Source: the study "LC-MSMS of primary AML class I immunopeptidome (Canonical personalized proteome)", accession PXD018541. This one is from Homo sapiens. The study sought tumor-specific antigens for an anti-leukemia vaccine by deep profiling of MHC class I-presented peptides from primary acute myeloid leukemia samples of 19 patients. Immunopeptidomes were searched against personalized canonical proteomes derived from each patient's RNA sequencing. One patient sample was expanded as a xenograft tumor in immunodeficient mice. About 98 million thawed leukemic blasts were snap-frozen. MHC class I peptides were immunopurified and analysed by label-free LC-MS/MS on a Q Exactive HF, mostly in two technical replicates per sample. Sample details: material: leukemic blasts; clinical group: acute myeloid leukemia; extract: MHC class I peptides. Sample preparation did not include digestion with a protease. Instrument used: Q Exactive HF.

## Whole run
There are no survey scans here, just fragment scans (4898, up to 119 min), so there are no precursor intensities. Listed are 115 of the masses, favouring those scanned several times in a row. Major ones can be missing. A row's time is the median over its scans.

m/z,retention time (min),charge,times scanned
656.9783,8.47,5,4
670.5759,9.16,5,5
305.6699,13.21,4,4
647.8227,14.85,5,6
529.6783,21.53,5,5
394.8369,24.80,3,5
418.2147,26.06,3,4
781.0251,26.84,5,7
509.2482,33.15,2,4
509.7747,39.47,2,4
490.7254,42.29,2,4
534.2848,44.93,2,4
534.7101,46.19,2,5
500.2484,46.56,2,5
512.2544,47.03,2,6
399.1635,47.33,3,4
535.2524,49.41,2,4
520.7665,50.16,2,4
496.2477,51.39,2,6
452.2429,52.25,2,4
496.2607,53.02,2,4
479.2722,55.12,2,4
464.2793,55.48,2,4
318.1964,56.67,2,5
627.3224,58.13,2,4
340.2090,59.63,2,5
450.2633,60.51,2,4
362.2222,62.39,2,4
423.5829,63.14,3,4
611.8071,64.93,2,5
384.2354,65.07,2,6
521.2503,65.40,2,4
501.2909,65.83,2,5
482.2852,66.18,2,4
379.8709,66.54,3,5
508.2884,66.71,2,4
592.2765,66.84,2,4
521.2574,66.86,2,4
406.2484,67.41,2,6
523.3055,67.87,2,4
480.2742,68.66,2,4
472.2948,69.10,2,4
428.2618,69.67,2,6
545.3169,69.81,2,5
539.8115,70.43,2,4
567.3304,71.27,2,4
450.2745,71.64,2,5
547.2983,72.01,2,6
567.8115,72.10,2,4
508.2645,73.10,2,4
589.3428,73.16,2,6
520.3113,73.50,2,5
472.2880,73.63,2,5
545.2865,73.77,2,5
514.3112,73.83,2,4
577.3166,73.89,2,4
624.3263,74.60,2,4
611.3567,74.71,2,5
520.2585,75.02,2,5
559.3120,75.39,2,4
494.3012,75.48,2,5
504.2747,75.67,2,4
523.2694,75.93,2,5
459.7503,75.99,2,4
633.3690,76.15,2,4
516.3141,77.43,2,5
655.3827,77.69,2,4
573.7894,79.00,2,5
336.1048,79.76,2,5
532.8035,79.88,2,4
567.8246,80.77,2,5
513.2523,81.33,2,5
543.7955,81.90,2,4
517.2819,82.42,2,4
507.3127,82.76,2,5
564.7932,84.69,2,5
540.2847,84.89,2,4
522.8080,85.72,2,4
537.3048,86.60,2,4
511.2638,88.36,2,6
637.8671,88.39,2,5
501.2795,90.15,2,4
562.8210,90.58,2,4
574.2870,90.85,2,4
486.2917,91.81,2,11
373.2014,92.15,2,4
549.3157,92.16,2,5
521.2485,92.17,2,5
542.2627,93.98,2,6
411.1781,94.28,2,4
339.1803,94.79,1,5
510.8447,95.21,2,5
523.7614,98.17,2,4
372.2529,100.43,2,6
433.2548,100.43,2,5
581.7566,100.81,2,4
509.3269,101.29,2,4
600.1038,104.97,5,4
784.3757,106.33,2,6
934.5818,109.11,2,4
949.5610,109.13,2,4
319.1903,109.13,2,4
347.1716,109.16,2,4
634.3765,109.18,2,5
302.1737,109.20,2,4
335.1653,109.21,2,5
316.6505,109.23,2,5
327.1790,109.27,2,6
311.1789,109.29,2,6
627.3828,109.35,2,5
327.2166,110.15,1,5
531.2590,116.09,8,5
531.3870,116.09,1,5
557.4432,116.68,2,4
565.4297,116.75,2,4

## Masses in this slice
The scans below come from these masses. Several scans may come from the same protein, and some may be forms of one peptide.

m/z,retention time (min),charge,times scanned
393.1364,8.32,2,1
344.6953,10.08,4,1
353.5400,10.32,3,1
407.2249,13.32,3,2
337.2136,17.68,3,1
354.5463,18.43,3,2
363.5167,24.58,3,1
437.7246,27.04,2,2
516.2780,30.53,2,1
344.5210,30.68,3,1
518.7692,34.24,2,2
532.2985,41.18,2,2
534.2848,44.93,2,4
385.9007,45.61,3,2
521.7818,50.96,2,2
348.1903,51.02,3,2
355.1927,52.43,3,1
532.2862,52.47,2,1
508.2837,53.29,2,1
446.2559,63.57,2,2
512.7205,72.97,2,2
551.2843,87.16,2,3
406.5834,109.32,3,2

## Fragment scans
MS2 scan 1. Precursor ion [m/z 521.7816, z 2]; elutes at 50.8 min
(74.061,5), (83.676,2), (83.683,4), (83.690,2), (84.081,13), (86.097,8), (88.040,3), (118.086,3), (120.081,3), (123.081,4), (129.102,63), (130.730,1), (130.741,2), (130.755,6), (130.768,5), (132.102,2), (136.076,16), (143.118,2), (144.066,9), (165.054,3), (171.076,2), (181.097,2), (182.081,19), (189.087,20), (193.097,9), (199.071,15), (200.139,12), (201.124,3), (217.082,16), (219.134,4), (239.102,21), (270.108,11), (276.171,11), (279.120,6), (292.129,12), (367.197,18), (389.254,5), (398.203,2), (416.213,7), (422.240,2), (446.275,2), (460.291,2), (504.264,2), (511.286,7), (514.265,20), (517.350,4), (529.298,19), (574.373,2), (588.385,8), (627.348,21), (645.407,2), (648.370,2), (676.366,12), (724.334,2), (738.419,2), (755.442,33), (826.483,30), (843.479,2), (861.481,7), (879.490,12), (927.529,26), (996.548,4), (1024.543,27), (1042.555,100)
Marked peaks:
m/z 182.081: y1 +Y
m/z 239.102: y2 +G
m/z 367.197: y3 +K
m/z 514.265: y4 +F
m/z 627.348: y5 +I
m/z 755.442: y6 +K
m/z 826.483: y7 +A
m/z 927.529: y8 +T
m/z 217.082: b2 +DT
m/z 416.213: b4 +AK
m/z 529.298: b5 +I
m/z 676.366: b6 +F
m/z 861.481: b8 +KG
m/z 738.419: y6-17
m/z 199.071: b2-18
m/z 270.108: b3-18
m/z 398.203: b4-18
m/z 511.286: b5-18
m/z 843.479: b8-18
m/z 422.240: b8-18^2+
m/z 88.040: a1
m/z 189.087: a2
m/z 648.370: a6
m/z 1042.555: prec
m/z 200.139: internal AK
m/z 276.171: internal FK
m/z 389.254: internal KIF
m/z 446.275: internal IFKG
m/z 460.291: internal AKIF
m/z 517.350: internal KIFK
m/z 74.061: Imm-T
m/z 84.081: Imm-K-17
m/z 86.097: Imm-L/I
m/z 120.081: Imm-F
m/z 136.076: Imm-Y
Call: DTAKIFKGY
Assignment confidence: firm
Other contenders: none found

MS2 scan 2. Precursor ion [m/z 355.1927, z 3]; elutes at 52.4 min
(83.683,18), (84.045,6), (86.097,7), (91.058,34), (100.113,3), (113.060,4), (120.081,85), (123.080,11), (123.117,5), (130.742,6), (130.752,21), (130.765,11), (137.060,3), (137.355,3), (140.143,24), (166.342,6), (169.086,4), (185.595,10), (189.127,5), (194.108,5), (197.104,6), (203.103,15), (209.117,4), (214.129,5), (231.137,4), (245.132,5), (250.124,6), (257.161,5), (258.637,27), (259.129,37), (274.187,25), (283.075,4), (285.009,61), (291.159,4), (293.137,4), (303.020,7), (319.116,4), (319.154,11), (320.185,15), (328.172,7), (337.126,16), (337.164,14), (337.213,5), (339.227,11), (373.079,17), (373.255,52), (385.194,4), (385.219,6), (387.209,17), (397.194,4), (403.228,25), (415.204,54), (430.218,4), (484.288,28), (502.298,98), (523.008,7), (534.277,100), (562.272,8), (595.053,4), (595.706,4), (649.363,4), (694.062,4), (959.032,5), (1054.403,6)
Marked peaks:
m/z 274.187: y2 +RV
m/z 373.255: y3 +V
m/z 502.298: y4 +E
m/z 649.363: y5 +F
m/z 214.129: b2 +GR
m/z 328.172: b3 +N
m/z 415.204: b4 +S
m/z 562.272: b5 +F
m/z 257.161: y2-17
m/z 484.288: y4-18
m/z 197.104: b2-17
m/z 397.194: b4-18
m/z 387.209: a4
m/z 534.277: a5
m/z 385.219: internal EVR
m/z 84.045: Imm-E-18
m/z 120.081: Imm-F
Call: GRNSFEVRV
Assignment confidence: firm
Other contenders: none found

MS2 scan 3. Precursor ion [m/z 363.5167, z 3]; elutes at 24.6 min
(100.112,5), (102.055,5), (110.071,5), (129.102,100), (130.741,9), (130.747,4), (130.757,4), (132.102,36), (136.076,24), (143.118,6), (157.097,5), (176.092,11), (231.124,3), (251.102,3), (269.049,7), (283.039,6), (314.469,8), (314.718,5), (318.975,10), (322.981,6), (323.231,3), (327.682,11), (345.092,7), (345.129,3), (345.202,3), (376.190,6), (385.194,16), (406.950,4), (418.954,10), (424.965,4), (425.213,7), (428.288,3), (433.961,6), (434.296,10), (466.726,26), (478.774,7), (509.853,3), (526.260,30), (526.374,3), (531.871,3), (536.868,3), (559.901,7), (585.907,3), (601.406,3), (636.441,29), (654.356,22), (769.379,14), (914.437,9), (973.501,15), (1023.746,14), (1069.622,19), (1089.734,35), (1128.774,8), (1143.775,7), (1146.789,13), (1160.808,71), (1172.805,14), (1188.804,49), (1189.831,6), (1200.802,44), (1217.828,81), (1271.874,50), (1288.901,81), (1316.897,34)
Marked peaks:
m/z 425.213: y3 +SRY
m/z 526.260: y4 +T
m/z 654.356: y5 +K
m/z 327.682: y5^2+
m/z 769.379: y6 +D
m/z 385.194: y6^2+
m/z 466.726: y7^2+ +Y
m/z 157.097: b2 +GV
m/z 914.437: y7-18
m/z 129.102: a2
m/z 136.076: Imm-Y
Call: GVYDKTSRY
Assignment confidence: firm
Other contenders: none found

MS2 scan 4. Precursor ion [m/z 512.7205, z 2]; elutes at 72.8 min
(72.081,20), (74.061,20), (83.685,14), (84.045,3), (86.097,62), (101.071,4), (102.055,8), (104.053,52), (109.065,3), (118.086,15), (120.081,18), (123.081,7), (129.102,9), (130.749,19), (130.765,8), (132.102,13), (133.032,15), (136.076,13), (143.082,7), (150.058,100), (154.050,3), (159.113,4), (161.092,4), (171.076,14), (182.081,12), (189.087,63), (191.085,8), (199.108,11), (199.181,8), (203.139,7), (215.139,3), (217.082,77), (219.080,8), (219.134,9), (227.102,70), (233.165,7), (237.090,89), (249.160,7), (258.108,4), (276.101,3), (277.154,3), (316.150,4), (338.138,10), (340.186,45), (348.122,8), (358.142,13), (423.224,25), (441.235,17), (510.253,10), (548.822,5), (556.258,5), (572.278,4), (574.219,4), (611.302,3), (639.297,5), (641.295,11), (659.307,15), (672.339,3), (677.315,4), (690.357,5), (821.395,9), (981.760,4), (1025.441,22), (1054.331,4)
Marked peaks:
m/z 150.058: y1 +M
m/z 237.090: y2 +S
m/z 338.138: y3 +T
m/z 677.315: y6 +PEL
m/z 217.082: b2 +SE
m/z 348.122: b3 +M
m/z 574.219: b5 +PE
m/z 219.080: y2-18
m/z 659.307: y6-18
m/z 189.087: a2
m/z 199.108: internal PE-28
m/z 215.139: internal LT
m/z 227.102: internal PE
m/z 340.186: internal PEL
m/z 358.142: internal EMP
m/z 441.235: internal PELT
m/z 74.061: Imm-T
m/z 84.045: Imm-E-18
m/z 86.097: Imm-L/I
m/z 102.055: Imm-E
m/z 104.053: Imm-M
Call: SEMPELTSM
Assignment confidence: firm
Other contenders: none found

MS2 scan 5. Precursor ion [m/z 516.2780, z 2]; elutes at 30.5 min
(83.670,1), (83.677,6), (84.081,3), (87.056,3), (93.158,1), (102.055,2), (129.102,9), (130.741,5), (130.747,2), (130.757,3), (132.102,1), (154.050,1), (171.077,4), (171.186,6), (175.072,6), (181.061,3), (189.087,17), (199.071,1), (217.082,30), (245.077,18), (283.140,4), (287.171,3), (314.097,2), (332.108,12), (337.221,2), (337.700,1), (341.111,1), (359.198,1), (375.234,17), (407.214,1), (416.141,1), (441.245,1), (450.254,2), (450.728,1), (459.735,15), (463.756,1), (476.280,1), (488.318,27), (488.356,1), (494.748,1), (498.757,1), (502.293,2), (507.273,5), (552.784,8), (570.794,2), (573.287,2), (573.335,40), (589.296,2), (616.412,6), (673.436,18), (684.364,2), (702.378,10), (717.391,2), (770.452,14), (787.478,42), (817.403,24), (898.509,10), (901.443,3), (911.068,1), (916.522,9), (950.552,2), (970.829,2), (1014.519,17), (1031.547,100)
Marked peaks:
m/z 132.102: y1 +L
m/z 375.234: y3 +SR
m/z 488.318: y4 +I
m/z 616.412: y5 +K
m/z 673.436: y6 +G
m/z 337.221: y6^2+
m/z 787.478: y7 +N
m/z 916.522: y8 +E
m/z 245.077: b2 +DE
m/z 416.141: b4 +NG
m/z 450.728: b8^2+
m/z 770.452: y7-17
m/z 898.509: y8-18
m/z 450.254: y8-17^2+
m/z 341.111: b3-18
m/z 217.082: a2
m/z 507.273: prec-18^2+
m/z 1031.547: prec
m/z 84.081: Imm-K-17
m/z 87.056: Imm-N
m/z 102.055: Imm-E
Call: DENGKISRL
Assignment confidence: firm
Other contenders: none found
Likely interfering peptide: SEDEPTRSL [z=2] - b3 332.108, y4 476.280, y5 573.335, y6 702.378, y7 817.403

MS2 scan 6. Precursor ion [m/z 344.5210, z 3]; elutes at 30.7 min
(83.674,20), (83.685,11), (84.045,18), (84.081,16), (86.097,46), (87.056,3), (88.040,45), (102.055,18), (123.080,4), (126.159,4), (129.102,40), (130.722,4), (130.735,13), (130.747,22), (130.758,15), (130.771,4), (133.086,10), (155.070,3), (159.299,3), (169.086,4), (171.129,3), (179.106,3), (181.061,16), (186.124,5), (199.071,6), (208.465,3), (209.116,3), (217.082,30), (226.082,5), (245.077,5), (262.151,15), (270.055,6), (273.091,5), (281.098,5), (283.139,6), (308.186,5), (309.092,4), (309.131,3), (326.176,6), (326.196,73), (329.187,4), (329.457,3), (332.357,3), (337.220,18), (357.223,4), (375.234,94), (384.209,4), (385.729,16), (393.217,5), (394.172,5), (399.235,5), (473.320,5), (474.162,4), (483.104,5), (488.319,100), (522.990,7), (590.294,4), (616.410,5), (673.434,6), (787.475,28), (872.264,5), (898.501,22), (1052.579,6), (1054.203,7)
Same neutral mass as scan 5, at another charge and at about the same time. Recurring here: that scan's b2, y3, y4, y5, y6, y6^2+ and y7.
Marked peaks:
m/z 375.234: y3 +SRL
m/z 488.319: y4 +I
m/z 616.410: y5 +K
m/z 673.434: y6 +G
m/z 337.220: y6^2+
m/z 787.475: y7 +N
m/z 245.077: b2 +DE
m/z 357.223: y3-18
m/z 385.729: y7-17^2+
m/z 898.501: y8-18
m/z 88.040: a1
m/z 217.082: a2
m/z 186.124: internal GK
m/z 84.045: Imm-E-18
m/z 84.081: Imm-K-17
m/z 86.097: Imm-L/I
m/z 87.056: Imm-N
m/z 102.055: Imm-E
Call: DENGKISRL
Assignment confidence: firm
Other contenders: none found

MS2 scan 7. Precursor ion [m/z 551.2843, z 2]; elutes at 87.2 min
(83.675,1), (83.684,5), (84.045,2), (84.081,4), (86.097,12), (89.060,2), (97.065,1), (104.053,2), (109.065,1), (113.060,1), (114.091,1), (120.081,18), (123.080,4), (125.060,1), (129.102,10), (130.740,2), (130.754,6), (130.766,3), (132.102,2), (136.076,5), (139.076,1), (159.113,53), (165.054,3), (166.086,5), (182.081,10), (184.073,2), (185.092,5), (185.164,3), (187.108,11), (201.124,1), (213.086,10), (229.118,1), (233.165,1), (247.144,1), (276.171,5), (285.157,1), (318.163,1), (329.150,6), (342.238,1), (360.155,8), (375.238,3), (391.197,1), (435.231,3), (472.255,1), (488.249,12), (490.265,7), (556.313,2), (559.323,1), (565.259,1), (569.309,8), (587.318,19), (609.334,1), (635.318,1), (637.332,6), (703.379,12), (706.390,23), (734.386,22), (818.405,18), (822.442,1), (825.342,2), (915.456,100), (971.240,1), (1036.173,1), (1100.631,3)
Marked peaks:
m/z 182.081: y1 +Y
m/z 329.150: y2 +F
m/z 556.313: y4 +KV
m/z 703.379: y5 +F
m/z 818.405: y6 +D
m/z 915.456: y7 +P
m/z 187.108: b2 +SV
m/z 159.113: a2
m/z 185.092: internal PD-28
m/z 213.086: internal PD
m/z 247.144: internal VF
m/z 276.171: internal FK
m/z 360.155: internal PDF
m/z 375.238: internal FKV
m/z 391.197: internal DFK
m/z 488.249: internal PDFK
m/z 490.265: internal DFKV
m/z 587.318: internal PDFKV
m/z 734.386: internal PDFKVF
m/z 84.081: Imm-K-17
m/z 120.081: Imm-F
m/z 136.076: Imm-Y
Call: SVPDFKVFY
Assignment confidence: firm
Other contenders: none found

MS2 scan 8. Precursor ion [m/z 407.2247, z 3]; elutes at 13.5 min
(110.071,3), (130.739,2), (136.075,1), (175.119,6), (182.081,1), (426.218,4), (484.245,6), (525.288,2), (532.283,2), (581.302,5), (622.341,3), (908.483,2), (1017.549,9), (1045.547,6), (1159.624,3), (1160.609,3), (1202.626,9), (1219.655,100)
Marked peaks:
m/z 175.119: y1 +R
m/z 426.218: y4 +GGH
m/z 525.288: y5 +V
m/z 622.341: y6 +P
m/z 532.283: y10^2+
m/z 908.483: b9
m/z 1045.547: b10 +H
m/z 484.245: b4-17
m/z 581.302: b5-17
m/z 1017.549: a10
m/z 1219.655: prec
m/z 110.071: Imm-H
Call: RRMGPPVGGHR
Assignment confidence: firm
Other contenders: none found

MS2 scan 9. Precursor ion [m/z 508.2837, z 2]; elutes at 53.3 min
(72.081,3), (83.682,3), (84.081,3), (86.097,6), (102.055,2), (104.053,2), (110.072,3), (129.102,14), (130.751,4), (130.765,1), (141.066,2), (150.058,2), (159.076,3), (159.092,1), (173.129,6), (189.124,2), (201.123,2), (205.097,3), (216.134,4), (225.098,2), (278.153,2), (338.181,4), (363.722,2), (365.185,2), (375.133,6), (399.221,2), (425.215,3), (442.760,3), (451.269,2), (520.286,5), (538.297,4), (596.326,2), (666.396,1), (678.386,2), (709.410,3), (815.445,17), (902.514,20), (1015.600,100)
Marked peaks:
m/z 150.058: y1 +M
m/z 278.153: y2 +K
m/z 365.185: y3 +S
m/z 678.386: y6 +SII
m/z 815.445: y7 +H
m/z 201.123: b2 +TV
m/z 338.181: b3 +H
m/z 425.215: b4 +S
m/z 538.297: b5 +I
m/z 399.221: y7-18^2+
m/z 520.286: b5-18
m/z 173.129: a2
m/z 451.269: internal HSII
m/z 72.081: Imm-V
m/z 84.081: Imm-K-17
m/z 86.097: Imm-L/I
m/z 104.053: Imm-M
m/z 110.072: Imm-H
Call: TVHSIISKM
Assignment confidence: firm
Other contenders: none found

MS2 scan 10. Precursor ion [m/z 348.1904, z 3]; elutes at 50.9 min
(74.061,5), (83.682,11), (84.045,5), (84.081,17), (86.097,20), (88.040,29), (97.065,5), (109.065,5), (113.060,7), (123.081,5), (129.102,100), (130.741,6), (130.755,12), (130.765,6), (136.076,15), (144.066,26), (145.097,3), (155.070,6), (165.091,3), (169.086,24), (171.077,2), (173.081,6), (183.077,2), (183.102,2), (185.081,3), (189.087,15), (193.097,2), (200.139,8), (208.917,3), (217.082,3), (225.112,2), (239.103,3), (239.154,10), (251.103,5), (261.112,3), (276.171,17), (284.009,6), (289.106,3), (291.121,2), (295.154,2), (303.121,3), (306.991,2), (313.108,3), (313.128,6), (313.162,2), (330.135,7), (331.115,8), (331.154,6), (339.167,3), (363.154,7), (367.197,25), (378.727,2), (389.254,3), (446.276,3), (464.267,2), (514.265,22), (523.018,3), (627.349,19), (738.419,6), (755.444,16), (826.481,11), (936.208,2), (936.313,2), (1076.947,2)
Same neutral mass as scan 1, at another charge and at about the same time. Shared peaks include scan 1's b2, y2, y3, y4, y5, y6 and y7.
Marked peaks:
m/z 239.103: y2 +GY
m/z 367.197: y3 +K
m/z 514.265: y4 +F
m/z 627.349: y5 +I
m/z 755.444: y6 +K
m/z 826.481: y7 +A
m/z 464.267: y8^2+ +T
m/z 217.082: b2 +DT
m/z 738.419: y6-17
m/z 88.040: a1
m/z 189.087: a2
m/z 389.254: internal KIF
m/z 446.276: internal IFKG
m/z 74.061: Imm-T
m/z 84.081: Imm-K-17
m/z 86.097: Imm-L/I
m/z 136.076: Imm-Y
Call: DTAKIFKGY
Assignment confidence: firm
Other contenders: none found

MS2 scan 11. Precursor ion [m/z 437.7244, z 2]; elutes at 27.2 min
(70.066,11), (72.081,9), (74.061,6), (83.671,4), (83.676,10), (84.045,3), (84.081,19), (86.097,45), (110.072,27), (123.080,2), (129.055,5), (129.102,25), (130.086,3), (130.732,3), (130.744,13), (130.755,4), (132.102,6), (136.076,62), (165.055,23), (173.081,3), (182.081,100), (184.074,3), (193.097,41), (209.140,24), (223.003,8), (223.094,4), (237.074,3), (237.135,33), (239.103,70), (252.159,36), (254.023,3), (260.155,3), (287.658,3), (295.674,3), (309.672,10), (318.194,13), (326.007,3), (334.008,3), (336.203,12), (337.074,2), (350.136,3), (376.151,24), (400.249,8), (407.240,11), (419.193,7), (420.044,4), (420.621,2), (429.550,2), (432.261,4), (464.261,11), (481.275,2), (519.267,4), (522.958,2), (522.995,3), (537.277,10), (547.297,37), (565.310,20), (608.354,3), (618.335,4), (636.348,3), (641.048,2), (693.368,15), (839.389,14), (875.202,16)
Marked peaks:
m/z 182.081: y1 +Y
m/z 239.103: y2 +G
m/z 237.135: b2 +HV
m/z 336.203: b3 +V
m/z 407.240: b4 +A
m/z 464.261: b5 +G
m/z 565.310: b6 +T
m/z 636.348: b7 +A
m/z 693.368: b8 +G
m/z 318.194: b3-18
m/z 547.297: b6-18
m/z 618.335: b7-18
m/z 309.672: b7-18^2+
m/z 209.140: a2
m/z 608.354: a7
m/z 72.081: Imm-V
m/z 74.061: Imm-T
m/z 110.072: Imm-H
m/z 136.076: Imm-Y
Call: HVVAGTAGY
Assignment confidence: firm
Other contenders: none found

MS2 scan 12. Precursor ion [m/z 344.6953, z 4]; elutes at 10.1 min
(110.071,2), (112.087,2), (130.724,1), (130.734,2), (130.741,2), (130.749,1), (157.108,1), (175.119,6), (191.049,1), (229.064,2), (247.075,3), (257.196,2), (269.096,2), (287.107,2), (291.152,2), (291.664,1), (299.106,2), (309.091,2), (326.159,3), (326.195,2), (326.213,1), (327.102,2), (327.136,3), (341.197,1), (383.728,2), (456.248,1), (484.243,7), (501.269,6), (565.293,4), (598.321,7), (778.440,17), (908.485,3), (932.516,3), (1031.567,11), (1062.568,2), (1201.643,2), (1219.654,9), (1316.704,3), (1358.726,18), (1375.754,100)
Compared with scan 8, this peptide measures about 156.10 Da heavier. Shared peaks include that scan's b9 and y1. Moved by the same mass: scan 8's b10 to 1201.643 (b11 here), y6 to 778.440 (y7 here).
Marked peaks:
m/z 175.119: y1 +R
m/z 291.664: y5^2+
m/z 341.197: y6^2+ +V
m/z 778.440: y7 +P
m/z 932.516: y9 +GP
m/z 1219.654: y11 +RM
m/z 157.108: b2^2+ +RR
m/z 501.269: b4 +MG
m/z 598.321: b5 +P
m/z 908.485: b9
m/z 1201.643: b11 +HR
m/z 565.293: y5-17
m/z 484.243: b4-17
m/z 291.152: b5-17^2+
m/z 1375.754: prec
m/z 110.071: Imm-H
m/z 112.087: Imm-R-17
Call: RRMGPPVGGHRR
Assignment confidence: firm
Other contenders: none found

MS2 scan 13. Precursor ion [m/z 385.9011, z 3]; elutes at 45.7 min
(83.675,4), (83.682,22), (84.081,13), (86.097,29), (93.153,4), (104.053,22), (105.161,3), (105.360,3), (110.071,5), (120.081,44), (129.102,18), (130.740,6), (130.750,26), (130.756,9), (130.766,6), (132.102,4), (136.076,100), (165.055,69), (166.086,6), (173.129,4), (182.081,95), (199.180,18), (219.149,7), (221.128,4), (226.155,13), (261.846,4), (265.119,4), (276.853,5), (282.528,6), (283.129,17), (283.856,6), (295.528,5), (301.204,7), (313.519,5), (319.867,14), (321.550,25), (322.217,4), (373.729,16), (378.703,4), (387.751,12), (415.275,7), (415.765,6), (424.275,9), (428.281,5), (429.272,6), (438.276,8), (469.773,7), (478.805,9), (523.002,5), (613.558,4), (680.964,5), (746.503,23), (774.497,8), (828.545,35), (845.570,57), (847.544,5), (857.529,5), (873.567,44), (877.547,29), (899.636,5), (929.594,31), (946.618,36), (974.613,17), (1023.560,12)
Marked peaks:
m/z 182.081: y1 +Y
m/z 283.129: y2 +T
m/z 774.497: b6
m/z 387.751: b6^2+
m/z 873.567: b7 +V
m/z 974.613: b8 +T
m/z 265.119: y2-18
m/z 428.281: b7-18^2+
m/z 478.805: b8-18^2+
m/z 746.503: a6
m/z 845.570: a7
m/z 946.618: a8
m/z 84.081: Imm-K-17
m/z 86.097: Imm-L/I
m/z 120.081: Imm-F
m/z 136.076: Imm-Y
Call: KRLKTFVTY
Assignment confidence: good
Other contenders: none found

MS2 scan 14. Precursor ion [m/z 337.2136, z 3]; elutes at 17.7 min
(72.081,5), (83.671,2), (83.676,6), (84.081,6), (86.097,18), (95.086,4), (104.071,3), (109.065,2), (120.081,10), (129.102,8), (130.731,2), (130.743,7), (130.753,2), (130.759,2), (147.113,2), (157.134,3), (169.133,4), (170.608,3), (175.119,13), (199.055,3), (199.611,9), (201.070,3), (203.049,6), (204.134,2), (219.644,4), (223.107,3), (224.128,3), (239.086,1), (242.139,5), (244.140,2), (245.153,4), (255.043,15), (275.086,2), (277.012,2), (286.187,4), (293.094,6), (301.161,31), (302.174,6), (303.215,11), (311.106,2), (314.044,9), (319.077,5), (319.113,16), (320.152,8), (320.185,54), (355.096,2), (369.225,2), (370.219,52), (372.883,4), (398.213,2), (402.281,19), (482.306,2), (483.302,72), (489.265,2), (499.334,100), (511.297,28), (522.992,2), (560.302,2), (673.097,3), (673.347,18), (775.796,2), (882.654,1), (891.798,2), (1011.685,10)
Marked peaks:
m/z 175.119: y1 +R
m/z 303.215: y2 +K
m/z 402.281: y3 +V
m/z 499.334: y4 +P
m/z 244.140: b2 +SR
m/z 301.161: b3 +G
m/z 398.213: b4 +P
m/z 199.611: b4^2+
m/z 511.297: b5 +L
m/z 286.187: y2-17
m/z 482.306: y4-17
m/z 370.219: a4
m/z 483.302: a5
m/z 72.081: Imm-V
m/z 84.081: Imm-K-17
m/z 86.097: Imm-L/I
Call: SRGPLPVKR
Assignment confidence: firm
Other contenders: none found

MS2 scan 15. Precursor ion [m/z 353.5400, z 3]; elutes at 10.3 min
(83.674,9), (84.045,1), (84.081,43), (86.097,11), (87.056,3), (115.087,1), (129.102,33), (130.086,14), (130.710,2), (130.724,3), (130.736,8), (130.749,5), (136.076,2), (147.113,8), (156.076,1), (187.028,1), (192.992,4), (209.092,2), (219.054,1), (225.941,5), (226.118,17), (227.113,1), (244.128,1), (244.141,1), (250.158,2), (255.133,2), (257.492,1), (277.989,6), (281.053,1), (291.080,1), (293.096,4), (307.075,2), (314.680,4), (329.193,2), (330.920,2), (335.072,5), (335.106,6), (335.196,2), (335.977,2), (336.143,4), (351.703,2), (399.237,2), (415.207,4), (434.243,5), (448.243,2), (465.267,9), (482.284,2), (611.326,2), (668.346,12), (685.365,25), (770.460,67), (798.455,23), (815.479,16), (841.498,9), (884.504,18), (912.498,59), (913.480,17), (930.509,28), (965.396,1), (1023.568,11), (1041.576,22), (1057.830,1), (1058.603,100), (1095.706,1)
Marked peaks:
m/z 147.113: y1 +K
m/z 815.479: y7
m/z 244.141: b2 +SR
m/z 250.158: b4^2+ +VR
m/z 314.680: b5^2+ +E
m/z 685.365: b6 +G
m/z 798.455: b7 +I
m/z 912.498: b8 +N
m/z 129.102: y1-18
m/z 130.086: y1-17
m/z 244.128: y2-17
m/z 399.237: y7-18^2+
m/z 227.113: b2-17
m/z 482.284: b4-17
m/z 611.326: b5-17
m/z 668.346: b6-17
m/z 448.243: b8-17^2+
m/z 770.460: a7
m/z 884.504: a8
m/z 1058.603: prec
m/z 84.045: Imm-E-18
m/z 84.081: Imm-K-17
m/z 86.097: Imm-L/I
m/z 87.056: Imm-N
Call: SRVREGINK
Assignment confidence: firm
Other contenders: none found

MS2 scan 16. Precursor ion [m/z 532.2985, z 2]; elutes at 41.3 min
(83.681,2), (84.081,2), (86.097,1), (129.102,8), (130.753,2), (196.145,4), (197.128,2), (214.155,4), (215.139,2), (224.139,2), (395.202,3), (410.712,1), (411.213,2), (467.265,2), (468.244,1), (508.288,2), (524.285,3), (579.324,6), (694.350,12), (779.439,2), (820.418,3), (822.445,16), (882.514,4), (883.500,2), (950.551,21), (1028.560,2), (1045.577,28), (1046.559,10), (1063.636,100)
Marked peaks:
m/z 395.202: y3 +GRY
m/z 508.288: y4 +I
m/z 579.324: y5 +A
m/z 694.350: y6 +D
m/z 822.445: y7 +K
m/z 882.514: b8
m/z 224.139: b2-18
m/z 467.265: b4-18
m/z 468.244: b4-17
m/z 214.155: a2
m/z 84.081: Imm-K-17
m/z 86.097: Imm-L/I
Call: QIKDAIGRY
Assignment confidence: firm
Other contenders: none found

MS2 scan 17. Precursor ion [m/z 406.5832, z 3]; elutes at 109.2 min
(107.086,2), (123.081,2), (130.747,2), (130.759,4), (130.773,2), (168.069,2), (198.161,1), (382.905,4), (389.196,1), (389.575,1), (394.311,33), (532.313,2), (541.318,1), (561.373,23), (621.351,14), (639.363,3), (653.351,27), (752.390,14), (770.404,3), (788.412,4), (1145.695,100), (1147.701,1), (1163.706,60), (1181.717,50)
Marked peaks: nothing assigned
Call: unassigned

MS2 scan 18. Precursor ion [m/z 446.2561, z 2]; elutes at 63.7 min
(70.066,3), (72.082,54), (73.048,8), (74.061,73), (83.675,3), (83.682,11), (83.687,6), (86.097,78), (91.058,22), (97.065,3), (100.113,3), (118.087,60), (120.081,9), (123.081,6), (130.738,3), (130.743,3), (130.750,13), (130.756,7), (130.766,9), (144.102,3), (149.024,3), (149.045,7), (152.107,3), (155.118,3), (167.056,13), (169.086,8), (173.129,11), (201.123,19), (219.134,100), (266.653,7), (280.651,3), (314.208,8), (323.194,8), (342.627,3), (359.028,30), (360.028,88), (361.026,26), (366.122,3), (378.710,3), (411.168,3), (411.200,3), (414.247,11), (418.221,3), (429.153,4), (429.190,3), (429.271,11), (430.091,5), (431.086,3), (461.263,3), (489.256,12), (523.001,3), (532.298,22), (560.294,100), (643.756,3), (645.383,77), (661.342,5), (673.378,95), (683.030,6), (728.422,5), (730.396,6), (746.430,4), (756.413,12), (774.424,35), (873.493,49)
Marked peaks:
m/z 118.087: y1 +V
m/z 219.134: y2 +T
m/z 418.221: b4
m/z 489.256: b5 +A
m/z 560.294: b6 +A
m/z 280.651: b6^2+
m/z 673.378: b7 +L
m/z 774.424: b8 +T
m/z 201.123: y2-18
m/z 314.208: y3-18
m/z 756.413: b8-18
m/z 378.710: b8-18^2+
m/z 461.263: a5
m/z 532.298: a6
m/z 645.383: a7
m/z 746.430: a8
m/z 72.082: Imm-V
m/z 74.061: Imm-T
m/z 86.097: Imm-L/I
m/z 120.081: Imm-F
Call: GRFGAALTV
Assignment confidence: firm
Other contenders: none found

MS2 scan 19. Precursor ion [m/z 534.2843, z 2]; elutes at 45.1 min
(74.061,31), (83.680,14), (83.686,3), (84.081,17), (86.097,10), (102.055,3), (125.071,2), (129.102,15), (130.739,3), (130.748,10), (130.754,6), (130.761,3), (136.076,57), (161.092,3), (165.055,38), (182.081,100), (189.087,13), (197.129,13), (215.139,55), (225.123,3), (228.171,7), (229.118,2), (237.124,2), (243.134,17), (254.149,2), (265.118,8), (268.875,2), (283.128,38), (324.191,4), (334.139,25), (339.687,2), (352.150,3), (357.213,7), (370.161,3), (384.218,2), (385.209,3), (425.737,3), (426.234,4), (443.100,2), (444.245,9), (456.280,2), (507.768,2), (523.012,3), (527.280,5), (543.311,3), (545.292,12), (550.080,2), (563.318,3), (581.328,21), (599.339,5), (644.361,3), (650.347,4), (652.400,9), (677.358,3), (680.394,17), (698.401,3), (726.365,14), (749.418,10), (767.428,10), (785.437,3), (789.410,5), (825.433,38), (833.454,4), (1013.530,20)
Marked peaks:
m/z 182.081: y1 +Y
m/z 283.128: y2 +T
m/z 370.161: y3 +S
m/z 726.365: y6 +KEV
m/z 825.433: y7 +V
m/z 243.134: b2 +EI
m/z 599.339: b5 +VKE
m/z 698.401: b6 +V
m/z 785.437: b7 +S
m/z 265.118: y2-18
m/z 352.150: y3-18
m/z 225.123: b2-18
m/z 324.191: b3-18
m/z 581.328: b5-18
m/z 680.394: b6-18
m/z 767.428: b7-18
m/z 384.218: b7-18^2+
m/z 102.055: a1
m/z 215.139: a2
m/z 161.092: internal ST-28
m/z 189.087: internal ST
m/z 228.171: internal VK
m/z 229.118: internal EV
m/z 357.213: internal VKE
m/z 444.245: internal KEVS
m/z 456.280: internal VKEV
m/z 74.061: Imm-T
m/z 84.081: Imm-K-17
m/z 86.097: Imm-L/I
m/z 136.076: Imm-Y
Call: EIVKEVSTY
Assignment confidence: firm
Other contenders: none found

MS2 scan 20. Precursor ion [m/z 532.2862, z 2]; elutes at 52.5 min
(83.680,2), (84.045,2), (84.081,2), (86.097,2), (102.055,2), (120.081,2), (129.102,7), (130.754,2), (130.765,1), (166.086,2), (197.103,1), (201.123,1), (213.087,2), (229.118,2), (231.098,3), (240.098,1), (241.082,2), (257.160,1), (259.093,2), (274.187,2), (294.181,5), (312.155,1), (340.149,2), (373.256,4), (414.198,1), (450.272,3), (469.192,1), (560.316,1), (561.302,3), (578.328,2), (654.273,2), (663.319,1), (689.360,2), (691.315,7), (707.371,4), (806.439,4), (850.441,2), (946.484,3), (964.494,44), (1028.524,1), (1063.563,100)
Marked peaks:
m/z 274.187: y2 +RV
m/z 373.256: y3 +V
m/z 850.441: y7
m/z 691.315: b6
m/z 946.484: b8 +VR
m/z 257.160: y2-17
m/z 197.103: b2-17
m/z 663.319: a6
m/z 1063.563: prec
m/z 84.045: Imm-E-18
m/z 102.055: Imm-E
m/z 120.081: Imm-F
Call: GRNSFEVRV
Assignment confidence: good
Other contenders: none found
Likely interfering peptide: EEVEQGVKF [z=2] - y1 166.086, b2 259.093, y2 294.181, y4 450.272, y5 578.328, y6 707.371, y7 806.439

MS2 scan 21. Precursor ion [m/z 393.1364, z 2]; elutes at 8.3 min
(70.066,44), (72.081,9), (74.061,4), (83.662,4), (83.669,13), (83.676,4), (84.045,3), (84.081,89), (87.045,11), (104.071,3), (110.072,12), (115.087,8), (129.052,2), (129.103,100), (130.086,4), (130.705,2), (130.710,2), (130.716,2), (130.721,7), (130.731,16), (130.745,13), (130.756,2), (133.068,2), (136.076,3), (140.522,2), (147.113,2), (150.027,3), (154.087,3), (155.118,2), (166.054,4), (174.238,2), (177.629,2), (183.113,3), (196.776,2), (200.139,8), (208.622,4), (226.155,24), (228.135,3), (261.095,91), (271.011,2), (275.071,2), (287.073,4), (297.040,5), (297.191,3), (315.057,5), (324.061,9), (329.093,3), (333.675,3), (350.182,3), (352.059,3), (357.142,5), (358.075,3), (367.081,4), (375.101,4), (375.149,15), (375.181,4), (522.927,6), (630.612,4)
Marked peaks: nothing assigned
Call: no confident match

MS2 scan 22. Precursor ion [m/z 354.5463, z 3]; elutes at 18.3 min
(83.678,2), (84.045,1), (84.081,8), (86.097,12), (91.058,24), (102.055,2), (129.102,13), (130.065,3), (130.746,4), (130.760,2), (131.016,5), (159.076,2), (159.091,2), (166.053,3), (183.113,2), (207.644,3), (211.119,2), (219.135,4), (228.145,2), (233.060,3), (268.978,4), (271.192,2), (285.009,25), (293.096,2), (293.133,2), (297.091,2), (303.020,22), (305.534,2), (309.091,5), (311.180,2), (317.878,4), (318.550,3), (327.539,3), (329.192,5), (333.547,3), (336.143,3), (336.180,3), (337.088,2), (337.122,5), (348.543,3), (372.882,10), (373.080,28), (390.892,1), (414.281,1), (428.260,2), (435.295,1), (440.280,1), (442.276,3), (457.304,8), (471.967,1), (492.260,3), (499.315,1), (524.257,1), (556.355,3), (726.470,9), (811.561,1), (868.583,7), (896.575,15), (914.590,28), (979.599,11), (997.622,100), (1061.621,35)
Marked peaks:
m/z 166.053: y1 +M(ox)
m/z 492.260: y4 +RLG
m/z 228.145: b2 +AR
m/z 329.192: b3 +T
m/z 442.276: b4 +L
m/z 726.470: b6 +KR
m/z 896.575: b8 +LG
m/z 102.055: y1-64
m/z 159.076: y2-64
m/z 428.260: y4-64
m/z 556.355: y5-64
m/z 211.119: b2-17
m/z 311.180: b3-18
m/z 440.280: b8-17^2+
m/z 414.281: a4
m/z 868.583: a8
m/z 348.543: prec-18^3+
m/z 1061.621: prec
m/z 84.081: Imm-K-17
m/z 86.097: Imm-L/I
Call: ARTLKRLGM(ox)
Assignment confidence: good
Other contenders: none found

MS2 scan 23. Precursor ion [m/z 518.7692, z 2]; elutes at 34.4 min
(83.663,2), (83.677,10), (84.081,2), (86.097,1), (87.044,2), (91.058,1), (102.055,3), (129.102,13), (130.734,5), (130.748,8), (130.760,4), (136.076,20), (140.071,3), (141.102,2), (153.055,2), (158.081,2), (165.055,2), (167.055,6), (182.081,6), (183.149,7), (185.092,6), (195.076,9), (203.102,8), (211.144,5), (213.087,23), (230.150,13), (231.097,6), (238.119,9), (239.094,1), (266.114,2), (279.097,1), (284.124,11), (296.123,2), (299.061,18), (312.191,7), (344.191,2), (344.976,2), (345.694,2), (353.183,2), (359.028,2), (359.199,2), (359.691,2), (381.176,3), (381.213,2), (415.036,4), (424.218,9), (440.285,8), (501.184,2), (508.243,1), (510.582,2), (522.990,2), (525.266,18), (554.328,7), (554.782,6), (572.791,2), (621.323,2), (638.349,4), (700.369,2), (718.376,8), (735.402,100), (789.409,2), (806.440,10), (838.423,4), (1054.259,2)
Marked peaks:
m/z 182.081: y1 +Y
m/z 296.123: y2 +N
m/z 424.218: y3 +K
m/z 525.266: y4 +T
m/z 638.349: y5 +L
m/z 735.402: y6 +P
m/z 806.440: y7 +A
m/z 231.097: b2 +ET
m/z 279.097: y2-17
m/z 508.243: y4-17
m/z 621.323: y5-17
m/z 718.376: y6-17
m/z 359.199: y6-18^2+
m/z 359.691: y6-17^2+
m/z 789.409: y7-17
m/z 213.087: b2-18
m/z 284.124: b3-18
m/z 381.176: b4-18
m/z 838.423: b8-17
m/z 102.055: a1
m/z 203.102: a2
m/z 183.149: internal PL-28
m/z 211.144: internal PL
m/z 230.150: internal TK
m/z 312.191: internal PLT
m/z 344.191: internal TKN
m/z 440.285: internal PLTK
m/z 554.328: internal PLTKN
m/z 84.081: Imm-K-17
m/z 86.097: Imm-L/I
m/z 136.076: Imm-Y
Call: ETAPLTKNY
Assignment confidence: firm
Other contenders: none found

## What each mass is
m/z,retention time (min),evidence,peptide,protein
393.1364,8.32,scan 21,unassigned,-
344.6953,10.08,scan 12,RRMGPPVGGHRR,HNRNPL
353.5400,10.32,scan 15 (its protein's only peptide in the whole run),SRVREGINK,RGS19 (rests on one peptide)
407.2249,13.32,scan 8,RRMGPPVGGHR,HNRNPL
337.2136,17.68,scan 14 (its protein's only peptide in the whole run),SRGPLPVKR,RBMX (or a close relative) (rests on one peptide)
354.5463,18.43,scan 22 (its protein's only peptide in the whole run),ARTLKRLGM(ox),LYZ (rests on one peptide)
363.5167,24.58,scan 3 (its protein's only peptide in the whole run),GVYDKTSRY,BBS2 (rests on one peptide)
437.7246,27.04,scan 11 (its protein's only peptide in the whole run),HVVAGTAGY,PFAS (rests on one peptide)
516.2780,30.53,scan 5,DENGKISRL,RPS27A
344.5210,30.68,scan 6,DENGKISRL,RPS27A
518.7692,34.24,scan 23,ETAPLTKNY,ARHGEF6
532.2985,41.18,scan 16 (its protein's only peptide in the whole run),QIKDAIGRY,TARS1 (rests on one peptide)
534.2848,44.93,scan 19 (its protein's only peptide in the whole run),EIVKEVSTY,EEF1A1 (or a close relative) (rests on one peptide)
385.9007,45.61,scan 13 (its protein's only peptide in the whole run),KRLKTFVTY,NAIP (rests on one peptide)
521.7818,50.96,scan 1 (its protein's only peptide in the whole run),DTAKIFKGY,NEXN (rests on one peptide)
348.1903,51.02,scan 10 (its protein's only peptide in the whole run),DTAKIFKGY,NEXN (rests on one peptide)
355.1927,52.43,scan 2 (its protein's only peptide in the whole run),GRNSFEVRV,TP53 (rests on one peptide)
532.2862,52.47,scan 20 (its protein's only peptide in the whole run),GRNSFEVRV,TP53 (rests on one peptide)
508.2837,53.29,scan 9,TVHSIISKM,EIF3CL (or a close relative)
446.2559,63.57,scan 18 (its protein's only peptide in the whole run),GRFGAALTV,ITGAX (or a close relative) (rests on one peptide)
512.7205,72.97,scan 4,SEMPELTSM,MPO
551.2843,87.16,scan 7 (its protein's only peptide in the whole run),SVPDFKVFY,ADCY7 (rests on one peptide)
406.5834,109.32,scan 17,unassigned,-

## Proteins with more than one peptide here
- Scans 8 and 12: 2 peptides of Heterogeneous nuclear ribonucleoprotein L (HNRNPL, P14866). These scans cover residues 343-354 of its 589 residues.